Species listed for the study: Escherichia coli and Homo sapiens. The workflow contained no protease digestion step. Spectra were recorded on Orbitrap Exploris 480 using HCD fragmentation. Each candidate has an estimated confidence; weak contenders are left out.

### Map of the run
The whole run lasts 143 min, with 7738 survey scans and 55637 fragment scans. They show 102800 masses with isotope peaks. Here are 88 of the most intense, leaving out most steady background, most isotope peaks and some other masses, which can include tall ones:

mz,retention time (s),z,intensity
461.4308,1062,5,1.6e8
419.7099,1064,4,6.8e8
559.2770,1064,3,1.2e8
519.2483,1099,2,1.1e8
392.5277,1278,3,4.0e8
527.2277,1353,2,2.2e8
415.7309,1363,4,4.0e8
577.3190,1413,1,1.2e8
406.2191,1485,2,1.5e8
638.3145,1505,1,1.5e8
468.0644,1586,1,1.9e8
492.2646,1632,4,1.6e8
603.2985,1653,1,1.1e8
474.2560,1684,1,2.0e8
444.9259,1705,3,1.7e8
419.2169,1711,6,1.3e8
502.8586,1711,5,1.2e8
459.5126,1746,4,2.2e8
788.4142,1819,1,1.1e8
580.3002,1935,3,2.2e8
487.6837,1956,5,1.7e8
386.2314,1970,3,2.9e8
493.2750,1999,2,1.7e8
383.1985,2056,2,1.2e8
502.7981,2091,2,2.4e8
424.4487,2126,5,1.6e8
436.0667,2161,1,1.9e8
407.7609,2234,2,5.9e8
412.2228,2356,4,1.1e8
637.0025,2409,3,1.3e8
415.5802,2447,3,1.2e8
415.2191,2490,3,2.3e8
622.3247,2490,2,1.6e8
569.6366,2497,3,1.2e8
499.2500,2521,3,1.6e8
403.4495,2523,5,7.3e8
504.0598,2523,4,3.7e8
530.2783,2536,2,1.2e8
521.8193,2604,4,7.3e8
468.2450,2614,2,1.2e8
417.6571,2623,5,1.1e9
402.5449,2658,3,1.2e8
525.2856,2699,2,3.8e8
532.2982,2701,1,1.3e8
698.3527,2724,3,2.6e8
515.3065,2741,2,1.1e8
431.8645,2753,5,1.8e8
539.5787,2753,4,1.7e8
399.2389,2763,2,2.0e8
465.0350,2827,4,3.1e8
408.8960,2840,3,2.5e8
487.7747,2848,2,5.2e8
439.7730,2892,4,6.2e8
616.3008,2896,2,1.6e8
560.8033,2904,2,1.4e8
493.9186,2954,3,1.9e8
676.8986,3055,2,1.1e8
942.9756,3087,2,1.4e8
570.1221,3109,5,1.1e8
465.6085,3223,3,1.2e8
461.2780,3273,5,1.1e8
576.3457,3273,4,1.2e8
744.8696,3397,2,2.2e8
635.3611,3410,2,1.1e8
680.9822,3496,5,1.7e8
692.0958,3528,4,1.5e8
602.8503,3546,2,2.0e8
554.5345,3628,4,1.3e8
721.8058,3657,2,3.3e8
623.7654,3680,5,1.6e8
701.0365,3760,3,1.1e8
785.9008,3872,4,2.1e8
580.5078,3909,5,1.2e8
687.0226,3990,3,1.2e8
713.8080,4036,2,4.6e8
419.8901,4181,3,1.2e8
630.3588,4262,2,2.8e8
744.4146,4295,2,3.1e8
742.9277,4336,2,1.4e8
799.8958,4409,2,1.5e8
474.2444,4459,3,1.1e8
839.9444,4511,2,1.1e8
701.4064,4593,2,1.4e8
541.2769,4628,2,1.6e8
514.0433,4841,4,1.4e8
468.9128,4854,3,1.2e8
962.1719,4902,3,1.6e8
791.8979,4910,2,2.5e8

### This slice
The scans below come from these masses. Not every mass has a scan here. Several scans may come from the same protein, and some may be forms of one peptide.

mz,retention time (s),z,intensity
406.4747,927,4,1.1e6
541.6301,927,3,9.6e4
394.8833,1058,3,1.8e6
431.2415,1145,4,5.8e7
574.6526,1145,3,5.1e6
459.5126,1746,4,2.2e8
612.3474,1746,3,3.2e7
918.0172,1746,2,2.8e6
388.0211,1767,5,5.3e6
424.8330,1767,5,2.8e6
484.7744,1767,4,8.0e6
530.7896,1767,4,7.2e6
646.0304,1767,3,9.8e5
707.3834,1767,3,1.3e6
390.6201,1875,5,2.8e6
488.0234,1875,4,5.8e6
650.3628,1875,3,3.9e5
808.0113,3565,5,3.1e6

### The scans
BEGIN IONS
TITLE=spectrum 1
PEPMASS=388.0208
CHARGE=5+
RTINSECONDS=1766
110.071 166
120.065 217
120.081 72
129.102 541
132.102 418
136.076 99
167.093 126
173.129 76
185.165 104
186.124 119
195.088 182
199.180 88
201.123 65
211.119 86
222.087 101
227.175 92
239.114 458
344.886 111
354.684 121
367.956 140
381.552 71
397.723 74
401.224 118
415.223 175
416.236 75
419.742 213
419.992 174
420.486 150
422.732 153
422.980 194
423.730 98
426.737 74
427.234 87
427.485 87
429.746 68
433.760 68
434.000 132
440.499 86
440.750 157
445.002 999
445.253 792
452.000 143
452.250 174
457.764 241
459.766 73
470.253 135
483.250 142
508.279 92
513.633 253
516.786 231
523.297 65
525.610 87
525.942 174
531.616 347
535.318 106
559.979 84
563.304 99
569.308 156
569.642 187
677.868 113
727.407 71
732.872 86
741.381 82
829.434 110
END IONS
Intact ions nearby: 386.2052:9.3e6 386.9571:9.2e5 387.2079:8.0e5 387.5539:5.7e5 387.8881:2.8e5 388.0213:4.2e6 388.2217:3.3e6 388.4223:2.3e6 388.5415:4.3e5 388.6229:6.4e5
Ions assigned: {"b2+": 239.114, "y1+": 132.102, "b15+++": 531.616, "b16+++ isotope": 569.642, "imm(H)": 110.071, "b16+++": 569.308, "b9++": 483.250, "b6++": 354.684, "b14++": 732.872, "a2+": 211.119, "imm(F)": 120.081}
Candidate: THGKFHGTVKAENGKLVI
Est. probability: 0.90

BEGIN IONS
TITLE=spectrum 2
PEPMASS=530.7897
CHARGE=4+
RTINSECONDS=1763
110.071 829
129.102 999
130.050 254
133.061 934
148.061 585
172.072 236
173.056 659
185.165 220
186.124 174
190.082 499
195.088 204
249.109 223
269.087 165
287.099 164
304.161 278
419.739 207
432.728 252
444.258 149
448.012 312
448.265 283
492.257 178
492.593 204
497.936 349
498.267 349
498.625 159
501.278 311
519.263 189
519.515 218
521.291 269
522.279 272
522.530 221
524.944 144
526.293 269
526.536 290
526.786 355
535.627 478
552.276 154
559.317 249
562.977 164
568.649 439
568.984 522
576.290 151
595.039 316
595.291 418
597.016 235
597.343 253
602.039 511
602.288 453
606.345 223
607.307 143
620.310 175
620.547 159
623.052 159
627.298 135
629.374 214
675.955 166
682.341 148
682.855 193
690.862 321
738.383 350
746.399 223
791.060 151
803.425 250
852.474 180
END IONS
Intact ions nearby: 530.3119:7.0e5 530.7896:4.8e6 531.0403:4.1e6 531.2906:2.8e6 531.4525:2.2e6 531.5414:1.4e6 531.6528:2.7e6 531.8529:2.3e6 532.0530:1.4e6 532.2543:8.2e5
Ions assigned: {"y1+": 133.061, "imm(H)": 110.071, "y2-NH3+": 173.056, "b16+++ isotope": 568.984, "y2+": 190.082, "b15+++": 535.627, "b16+++": 568.649, "p-NH3++++ isotope": 526.786, "b14+++ isotope": 498.267, "b14+++": 497.936, "p-NH3++++": 526.536, "b5++": 304.161, "p-H2O++++": 526.293, "b8++": 432.728, "y2-H2O+": 172.072, "b17+++": 606.345, "b14++": 746.399, "b2+": 195.088, "b16++": 852.474, "y3-NH3+": 287.099, "b13++": 682.341, "b5+": 607.307}
Candidate: HGKFHGTVKAENGKLVINGN
Est. probability: 0.99

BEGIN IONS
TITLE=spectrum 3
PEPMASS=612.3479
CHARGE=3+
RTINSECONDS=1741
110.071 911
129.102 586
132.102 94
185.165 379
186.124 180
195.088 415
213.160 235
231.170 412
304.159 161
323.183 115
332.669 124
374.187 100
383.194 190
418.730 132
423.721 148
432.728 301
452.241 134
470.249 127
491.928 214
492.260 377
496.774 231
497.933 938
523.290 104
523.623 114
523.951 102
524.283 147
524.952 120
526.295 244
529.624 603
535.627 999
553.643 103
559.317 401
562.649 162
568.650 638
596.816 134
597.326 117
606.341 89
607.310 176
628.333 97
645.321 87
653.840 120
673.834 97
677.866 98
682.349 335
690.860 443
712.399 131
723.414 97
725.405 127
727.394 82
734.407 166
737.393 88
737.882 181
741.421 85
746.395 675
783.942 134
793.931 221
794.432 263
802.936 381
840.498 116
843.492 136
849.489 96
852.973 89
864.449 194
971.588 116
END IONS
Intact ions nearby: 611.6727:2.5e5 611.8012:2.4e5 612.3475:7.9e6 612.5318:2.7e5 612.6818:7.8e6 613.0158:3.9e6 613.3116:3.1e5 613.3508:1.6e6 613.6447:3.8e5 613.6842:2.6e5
Against scan 1, this peptide measures about 101.05 Da lighter. Recurring here: that scan's y1+. Shifted by that mass, divided by the ion's charge: that scan's b6++ to 304.159 (b5++ here), b9++ to 432.728 (b8++ here), b14++ to 682.349 (b13++ here).
Ions assigned: {"imm(H)": 110.071, "b14++": 746.395, "b2+": 195.088, "y2+": 231.170, "b15++": 802.936, "b13++": 682.349, "b8++": 432.728, "b15-H2O++ isotope": 794.432, "y2-H2O+": 213.160, "b9++": 496.774, "b15-H2O++": 793.931, "b8+": 864.449, "b7++": 383.194, "b14-NH3++": 737.882, "int GK": 186.124, "b5+": 607.310, "b5++": 304.159, "b8-H2O++": 423.721, "y8+": 843.492, "b4-H2O+": 452.241, "b11++": 596.816, "b4+": 470.249, "b6++": 332.669, "b12++": 653.840, "y9+": 971.588, "b3+": 323.183, "b10-H2O++": 523.290, "b7-H2O++": 374.187, "b13-NH3++": 673.834, "y16++": 849.489, "y1+": 132.102, "p-H2O+++": 606.341, "b14-H2O++": 737.393, "b12-NH3++": 645.321}
Candidate: HGKFHGTVKAENGKLVI
Est. probability: 0.99

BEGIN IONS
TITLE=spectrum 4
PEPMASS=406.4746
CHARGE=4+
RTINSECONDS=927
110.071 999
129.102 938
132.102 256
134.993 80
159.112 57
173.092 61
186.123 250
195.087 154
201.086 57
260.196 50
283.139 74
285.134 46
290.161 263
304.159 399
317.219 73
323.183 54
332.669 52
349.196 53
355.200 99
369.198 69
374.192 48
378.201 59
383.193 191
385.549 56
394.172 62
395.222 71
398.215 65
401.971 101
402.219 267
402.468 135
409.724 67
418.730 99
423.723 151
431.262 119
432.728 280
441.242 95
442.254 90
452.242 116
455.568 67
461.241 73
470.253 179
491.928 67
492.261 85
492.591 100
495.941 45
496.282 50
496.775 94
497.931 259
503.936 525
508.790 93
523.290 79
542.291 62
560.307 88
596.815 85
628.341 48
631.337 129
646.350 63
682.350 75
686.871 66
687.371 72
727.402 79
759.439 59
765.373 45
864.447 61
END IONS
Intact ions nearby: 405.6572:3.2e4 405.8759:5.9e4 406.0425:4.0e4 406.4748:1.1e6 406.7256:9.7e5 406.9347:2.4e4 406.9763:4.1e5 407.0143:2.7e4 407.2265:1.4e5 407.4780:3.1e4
Relative to scan 3, the neutral mass is about 212.15 Da lighter. Recurring here: that scan's b6++, b7++, b8+, b8++, b9++, b11++, b13++ and y1+. Shifted by that mass: that scan's y8+ to 631.337 (y6+ here), y9+ to 759.439 (y7+ here).
Ions assigned: {"imm(H)": 110.071, "b5++": 304.159, "b8++": 432.728, "p-NH3++++": 402.219, "b14+++": 497.931, "y1+": 132.102, "int GK": 186.123, "b7++": 383.193, "b4+": 470.253, "b2+": 195.087, "b8-H2O++": 423.723, "p-NH3++++ isotope": 402.468, "y6+": 631.337, "y4+": 431.262, "b4-H2O+": 452.242, "p-H2O++++": 401.971, "b10+++": 355.200, "b9++": 496.775, "y10++": 508.790, "a4+": 442.254, "y5+": 560.307, "b11++": 596.815, "b10-H2O++": 523.290, "b13++": 682.350, "y3+": 317.219, "b11+++": 398.215, "y5-H2O+": 542.291, "b8+": 864.447, "int AE-CO": 173.092, "y7+": 759.439, "y3++": 159.112, "int AE": 201.086, "b3+": 323.183, "b6++": 332.669, "y2+": 260.196, "b7-H2O++": 374.192, "int FH": 285.134, "y14+++": 495.941, "b7+": 765.373}
Candidate: HGKFHGTVKAENGKL
Est. probability: 0.99

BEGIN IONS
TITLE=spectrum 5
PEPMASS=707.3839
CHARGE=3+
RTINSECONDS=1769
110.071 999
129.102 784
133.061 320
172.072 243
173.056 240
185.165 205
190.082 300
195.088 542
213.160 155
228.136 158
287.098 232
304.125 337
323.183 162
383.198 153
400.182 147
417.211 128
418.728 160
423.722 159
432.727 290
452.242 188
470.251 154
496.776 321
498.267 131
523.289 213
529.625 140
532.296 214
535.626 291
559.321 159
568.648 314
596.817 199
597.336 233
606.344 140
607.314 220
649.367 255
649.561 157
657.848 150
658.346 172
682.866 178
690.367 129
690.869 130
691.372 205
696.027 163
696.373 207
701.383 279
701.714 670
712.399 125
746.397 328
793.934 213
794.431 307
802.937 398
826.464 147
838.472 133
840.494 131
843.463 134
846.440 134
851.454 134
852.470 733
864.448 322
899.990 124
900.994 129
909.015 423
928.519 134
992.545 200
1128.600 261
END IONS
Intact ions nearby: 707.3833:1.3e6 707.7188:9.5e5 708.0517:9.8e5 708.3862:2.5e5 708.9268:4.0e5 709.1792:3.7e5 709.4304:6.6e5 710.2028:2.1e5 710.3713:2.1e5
Same neutral mass as scan 2, at another charge and at about the same time. Shared peaks include that scan's b2+, b5+, b8++, b14++, b16++, y1+ and y2+.
Ions assigned: {"imm(H)": 110.071, "b16++": 852.470, "p-NH3+++": 701.714, "b2+": 195.088, "b17++": 909.015, "b15++": 802.937, "y3+": 304.125, "b14++": 746.397, "b8+": 864.448, "b9++": 496.776, "y1+": 133.061, "b15-NH3++": 794.431, "y2+": 190.082, "b8++": 432.727, "p-H2O+++": 701.383, "y11+": 1128.600, "y2-H2O+": 172.072, "y2-NH3+": 173.056, "y3-NH3+": 287.098, "b5+": 607.314, "b10++": 532.296, "b10-H2O++": 523.289, "b15-H2O++": 793.934, "int LV-CO": 185.165, "b9+": 992.545, "b11++": 596.817, "b4-H2O+": 452.242, "b3+": 323.183, "b8-H2O++": 423.722, "int IN": 228.136, "int LV": 213.160, "b4+": 470.251, "b7++": 383.198, "y4-NH3+": 400.182, "b8-H2O+": 846.440, "b16-H2O++": 843.463, "y9+": 928.519, "y4+": 417.211}
Candidate: HGKFHGTVKAENGKLVINGN
Est. probability: 0.99

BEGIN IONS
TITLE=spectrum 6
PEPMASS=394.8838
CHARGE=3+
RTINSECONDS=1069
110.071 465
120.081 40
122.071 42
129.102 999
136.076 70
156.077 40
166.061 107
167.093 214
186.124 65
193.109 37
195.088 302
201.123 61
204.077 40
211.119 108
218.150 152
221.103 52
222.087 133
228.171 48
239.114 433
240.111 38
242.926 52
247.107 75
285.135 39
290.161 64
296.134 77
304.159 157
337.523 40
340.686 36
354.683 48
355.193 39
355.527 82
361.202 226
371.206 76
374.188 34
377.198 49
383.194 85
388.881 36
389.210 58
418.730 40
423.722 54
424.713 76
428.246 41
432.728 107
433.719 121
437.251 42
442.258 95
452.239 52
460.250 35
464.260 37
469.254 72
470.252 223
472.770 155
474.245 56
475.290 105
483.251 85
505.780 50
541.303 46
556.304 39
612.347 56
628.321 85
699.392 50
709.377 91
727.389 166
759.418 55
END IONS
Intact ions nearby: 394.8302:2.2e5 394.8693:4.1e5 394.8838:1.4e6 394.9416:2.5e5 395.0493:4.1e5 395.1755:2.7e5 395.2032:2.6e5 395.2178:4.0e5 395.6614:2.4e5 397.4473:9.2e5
Against scan 1, this peptide measures about 753.44 Da lighter. The peaks in common include scan 1's b2+, b6++ and b9++.
Ions assigned: {"imm(H)": 110.071, "b2+": 239.114, "y10+++": 361.202, "int HGKF": 470.252, "y9++": 472.770, "y2+": 218.150, "b8++": 433.719, "a2+": 211.119, "y5+": 475.290, "b9++": 483.251, "b7++": 383.194, "b3+": 296.134, "b8-H2O++": 424.713, "y7-H2O++": 371.206, "y2-NH3+": 201.123, "p-NH3+++": 389.210, "y6+": 612.347, "b9-H2O++": 474.245, "y7+": 759.418, "b2-H2O+": 221.103, "b6++": 354.683, "y10++": 541.303, "imm(F)": 120.081, "y9-NH3++": 464.260, "p-H2O+++": 388.881, "b7-H2O++": 374.188}
Candidate: THGKFHGTVKA
Est. probability: 0.99

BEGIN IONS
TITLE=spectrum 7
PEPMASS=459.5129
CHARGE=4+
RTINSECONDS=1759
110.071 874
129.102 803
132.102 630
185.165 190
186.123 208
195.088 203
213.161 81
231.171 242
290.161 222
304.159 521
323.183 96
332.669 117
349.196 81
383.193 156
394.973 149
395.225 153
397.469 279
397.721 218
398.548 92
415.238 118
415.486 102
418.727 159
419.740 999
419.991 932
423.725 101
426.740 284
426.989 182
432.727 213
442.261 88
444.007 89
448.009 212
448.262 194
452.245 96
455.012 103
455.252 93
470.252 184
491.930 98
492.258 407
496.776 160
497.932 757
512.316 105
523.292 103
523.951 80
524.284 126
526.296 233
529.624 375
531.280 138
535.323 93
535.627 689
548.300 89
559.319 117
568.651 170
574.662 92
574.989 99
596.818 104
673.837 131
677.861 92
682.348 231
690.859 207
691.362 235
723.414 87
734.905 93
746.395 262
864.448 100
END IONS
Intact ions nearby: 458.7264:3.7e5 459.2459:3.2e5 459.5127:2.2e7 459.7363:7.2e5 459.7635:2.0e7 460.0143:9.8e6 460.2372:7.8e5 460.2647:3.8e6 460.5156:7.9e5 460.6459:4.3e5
Same neutral mass as scan 3, at another charge and at about the same time. The peaks in common include that scan's b8+, b8++, b9++, b11++, b13++, b14++, y1+ and y2+.
Ions assigned: {"imm(H)": 110.071, "b14+++": 497.932, "b15+++": 535.627, "y1+": 132.102, "b5++": 304.159, "b14++": 746.395, "y2+": 231.171, "b13++": 682.348, "b8++": 432.727, "int GK": 186.123, "b2+": 195.088, "b4+": 470.252, "b16+++": 568.651, "b9++": 496.776, "b7++": 383.193, "b13-NH3++": 673.837, "b6++": 332.669, "b11++": 596.818, "b10-H2O++": 523.292, "p-H2O++++": 455.012, "b8-H2O++": 423.725, "b8+": 864.448, "b3+": 323.183, "b4-H2O+": 452.245, "p-NH3++++": 455.252, "y2-H2O+": 213.161}
Candidate: HGKFHGTVKAENGKLVI
Est. probability: 0.99

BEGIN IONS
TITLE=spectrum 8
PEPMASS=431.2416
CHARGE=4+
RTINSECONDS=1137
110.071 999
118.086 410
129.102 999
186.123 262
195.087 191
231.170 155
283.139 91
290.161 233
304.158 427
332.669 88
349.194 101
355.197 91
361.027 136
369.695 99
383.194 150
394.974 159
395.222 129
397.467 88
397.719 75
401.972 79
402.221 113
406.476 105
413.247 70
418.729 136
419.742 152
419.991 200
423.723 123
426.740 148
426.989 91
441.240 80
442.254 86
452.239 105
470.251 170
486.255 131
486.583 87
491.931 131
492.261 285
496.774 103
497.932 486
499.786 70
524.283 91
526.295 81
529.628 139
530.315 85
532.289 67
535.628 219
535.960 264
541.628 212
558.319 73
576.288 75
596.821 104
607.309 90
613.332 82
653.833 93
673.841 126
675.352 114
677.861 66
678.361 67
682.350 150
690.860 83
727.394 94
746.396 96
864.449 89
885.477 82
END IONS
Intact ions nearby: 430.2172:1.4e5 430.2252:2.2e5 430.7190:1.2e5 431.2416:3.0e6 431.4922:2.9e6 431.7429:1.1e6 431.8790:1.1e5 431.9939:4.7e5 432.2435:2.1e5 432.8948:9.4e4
Compared with scan 4, the neutral mass is about 99.07 Da heavier. Recurring here: scan 4's b6++, b7++, b8+, b9++, b10+++, b11++, b13++ and b14+++. Shifted by that mass, divided by the ion's charge: that scan's y1+ to 231.170 (y2+ here), y10++ to 558.319 (y11++ here).
Ions assigned: {"imm(H)": 110.071, "b14+++": 497.932, "b5++": 304.158, "y1+": 118.086, "b15+++ isotope": 535.960, "int GK": 186.123, "b15+++": 535.628, "b2+": 195.087, "b4+": 470.251, "y2+": 231.170, "b7++": 383.194, "b13++": 682.350, "p-H2O++++": 426.740, "b8-H2O++": 423.723, "b4-H2O+": 452.239, "b11++": 596.821, "b9++": 496.774, "b14++": 746.396, "b12++": 653.833, "p-NH3++++": 426.989, "b10+++": 355.197, "b5+": 607.309, "b8+": 864.449, "b6++": 332.669, "a4+": 442.254, "y11++": 558.319, "int NGKL": 413.247, "b10++": 532.289}
Candidate: HGKFHGTVKAENGKLV
Est. probability: 0.99

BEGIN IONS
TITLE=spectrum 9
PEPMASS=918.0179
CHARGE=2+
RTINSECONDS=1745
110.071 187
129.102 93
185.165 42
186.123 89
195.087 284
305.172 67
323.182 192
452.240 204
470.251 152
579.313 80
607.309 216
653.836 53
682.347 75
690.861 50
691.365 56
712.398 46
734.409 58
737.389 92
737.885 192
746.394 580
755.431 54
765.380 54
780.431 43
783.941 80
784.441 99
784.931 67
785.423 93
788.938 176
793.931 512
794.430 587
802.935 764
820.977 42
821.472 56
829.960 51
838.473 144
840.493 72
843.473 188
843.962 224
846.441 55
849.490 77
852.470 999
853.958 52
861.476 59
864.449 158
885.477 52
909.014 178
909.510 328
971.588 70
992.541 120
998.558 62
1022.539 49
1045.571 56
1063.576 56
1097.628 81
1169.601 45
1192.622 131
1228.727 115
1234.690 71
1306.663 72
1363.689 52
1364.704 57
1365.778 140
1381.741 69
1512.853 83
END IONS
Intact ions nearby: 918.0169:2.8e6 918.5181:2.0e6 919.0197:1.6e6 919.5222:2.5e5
Same neutral mass as scan 3, in a different charge state and at about the same time. The peaks in common include that scan's b5+, b8+, b12++, b13++, b14++, b15++, y9+ and y16++.
Ions assigned: {"b16++": 852.470, "b15++": 802.935, "b15-NH3++": 794.430, "b14++": 746.394, "b15-H2O++": 793.931, "p-NH3++": 909.510, "b2+": 195.087, "b16-NH3++": 843.962, "b5+": 607.309, "b4-H2O+": 452.240, "b3+": 323.182, "b14-NH3++": 737.885, "b16-H2O++": 843.473, "imm(H)": 110.071, "p-H2O++": 909.014, "b8+": 864.449, "b4+": 470.251, "y13+": 1365.778, "b11+": 1192.622, "b9+": 992.541, "y12+": 1228.727, "b14-H2O++": 737.389, "int GK": 186.123, "y14+": 1512.853, "a5+": 579.313, "y16++": 849.490, "b13++": 682.347, "b12+": 1306.663, "y9+": 971.588, "b3-H2O+": 305.172, "b13+ isotope": 1364.704, "b10+": 1063.576, "y15++ isotope": 821.472, "b10-H2O+": 1045.571, "b8-H2O+": 846.441, "y7-NH3+": 755.431, "b7+": 765.380, "b12++": 653.836, "b13+": 1363.689, "y15++": 820.977}
Candidate: HGKFHGTVKAENGKLVI
Est. probability: 0.99

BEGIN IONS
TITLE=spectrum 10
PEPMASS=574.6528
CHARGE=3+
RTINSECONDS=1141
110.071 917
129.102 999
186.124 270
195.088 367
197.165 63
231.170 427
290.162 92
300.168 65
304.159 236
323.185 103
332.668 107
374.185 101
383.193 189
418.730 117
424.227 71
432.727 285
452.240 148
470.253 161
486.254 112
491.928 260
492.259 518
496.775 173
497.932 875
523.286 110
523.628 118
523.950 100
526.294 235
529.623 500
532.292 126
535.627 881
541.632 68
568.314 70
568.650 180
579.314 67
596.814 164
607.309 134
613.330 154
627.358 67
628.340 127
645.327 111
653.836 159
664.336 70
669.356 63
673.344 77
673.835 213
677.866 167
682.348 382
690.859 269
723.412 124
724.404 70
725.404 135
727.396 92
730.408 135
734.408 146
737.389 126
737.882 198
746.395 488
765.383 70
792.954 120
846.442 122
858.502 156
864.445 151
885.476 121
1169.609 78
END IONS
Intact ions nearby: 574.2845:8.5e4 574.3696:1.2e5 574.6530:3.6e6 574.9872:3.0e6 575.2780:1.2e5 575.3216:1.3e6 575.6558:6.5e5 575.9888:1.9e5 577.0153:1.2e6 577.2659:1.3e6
The same neutral mass as scan 8, in a different charge state and at about the same time. The peaks in common include that scan's b8+, b9++, b10++, b11++, b12++, b13++, b14++ and y2+.
Ions assigned: {"imm(H)": 110.071, "b14++": 746.395, "y2+": 231.170, "b13++": 682.348, "b2+": 195.088, "b8++": 432.727, "int GK": 186.124, "b5++": 304.159, "b13-NH3++": 673.835, "b14-NH3++": 737.882, "b7++": 383.193, "p-H2O+++": 568.650, "b9++": 496.775, "b11++": 596.814, "b4+": 470.253, "b12++": 653.836, "y8+": 858.502, "b8+": 864.445, "b4-H2O+": 452.240, "y7+": 730.408, "b5+": 607.309, "b10++": 532.292, "b14-H2O++": 737.389, "b8-H2O+": 846.442, "y15++": 792.954, "b12-NH3++": 645.327, "b10-H2O++": 523.286, "b6++": 332.668, "b3+": 323.185, "b7-H2O++": 374.185, "b13-H2O++": 673.344, "b6+": 664.336, "b7+": 765.383, "a5+": 579.314, "int NGK": 300.168}
Candidate: HGKFHGTVKAENGKLV
Est. probability: 0.99

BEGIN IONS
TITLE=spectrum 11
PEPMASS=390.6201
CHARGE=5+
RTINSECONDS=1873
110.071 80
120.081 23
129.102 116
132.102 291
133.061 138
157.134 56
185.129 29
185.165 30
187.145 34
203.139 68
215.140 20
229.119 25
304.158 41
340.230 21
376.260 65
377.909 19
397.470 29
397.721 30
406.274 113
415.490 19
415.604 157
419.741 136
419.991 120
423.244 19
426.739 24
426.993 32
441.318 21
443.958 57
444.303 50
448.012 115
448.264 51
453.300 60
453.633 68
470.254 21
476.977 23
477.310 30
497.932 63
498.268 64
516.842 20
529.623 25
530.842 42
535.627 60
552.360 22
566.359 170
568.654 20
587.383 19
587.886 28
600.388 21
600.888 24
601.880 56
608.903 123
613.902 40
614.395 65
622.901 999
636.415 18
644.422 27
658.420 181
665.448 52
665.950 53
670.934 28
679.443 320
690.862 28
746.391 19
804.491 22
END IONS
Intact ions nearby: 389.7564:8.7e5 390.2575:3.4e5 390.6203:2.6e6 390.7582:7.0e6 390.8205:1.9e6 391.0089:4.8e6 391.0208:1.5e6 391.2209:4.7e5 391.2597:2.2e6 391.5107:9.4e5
Relative to scan 7, the neutral mass is about 114.04 Da heavier. The peaks in common include that scan's b4+, b5++, b14++, b14+++, b15+++ and b16+++.
Ions assigned: {"y1+": 133.061, "imm(H)": 110.071, "b14+++ isotope": 498.268, "b14+++": 497.932, "b15+++": 535.627, "y13+++": 448.264, "b5++": 304.158, "y2-NH3+": 229.119, "imm(F)": 120.081, "b4+": 470.254, "b16+++": 568.654, "b14++": 746.391}
Candidate: HGKFHGTVKAENGKLVIN
Est. probability: 0.90

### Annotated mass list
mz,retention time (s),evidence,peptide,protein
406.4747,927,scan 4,HGKFHGTVKAENGKL,GAPDH
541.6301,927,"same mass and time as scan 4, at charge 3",HGKFHGTVKAENGKL,GAPDH
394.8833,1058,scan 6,THGKFHGTVKA,GAPDH
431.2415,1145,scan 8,HGKFHGTVKAENGKLV,GAPDH
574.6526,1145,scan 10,HGKFHGTVKAENGKLV,GAPDH
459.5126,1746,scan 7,HGKFHGTVKAENGKLVI,GAPDH
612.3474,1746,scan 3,HGKFHGTVKAENGKLVI,GAPDH
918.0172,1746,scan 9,HGKFHGTVKAENGKLVI,GAPDH
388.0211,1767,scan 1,THGKFHGTVKAENGKLVI,GAPDH
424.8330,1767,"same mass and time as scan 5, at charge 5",HGKFHGTVKAENGKLVINGN,GAPDH
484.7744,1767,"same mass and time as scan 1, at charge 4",THGKFHGTVKAENGKLVI,GAPDH
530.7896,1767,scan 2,HGKFHGTVKAENGKLVINGN,GAPDH
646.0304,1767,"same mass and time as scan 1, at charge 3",THGKFHGTVKAENGKLVI,GAPDH
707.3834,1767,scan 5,HGKFHGTVKAENGKLVINGN,GAPDH
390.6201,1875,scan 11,HGKFHGTVKAENGKLVIN,GAPDH
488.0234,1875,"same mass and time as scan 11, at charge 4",HGKFHGTVKAENGKLVIN,GAPDH
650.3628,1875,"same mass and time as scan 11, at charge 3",HGKFHGTVKAENGKLVIN,GAPDH
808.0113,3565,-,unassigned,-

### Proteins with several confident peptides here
- Scans 1, 2, 3, 4, 5, 6, 7, 8, 9, 10 and 11: 7 peptides of Glyceraldehyde-3-phosphate dehydrogenase (GAPDH, P04406). These scans cover residues 52-72 of its 335 residues.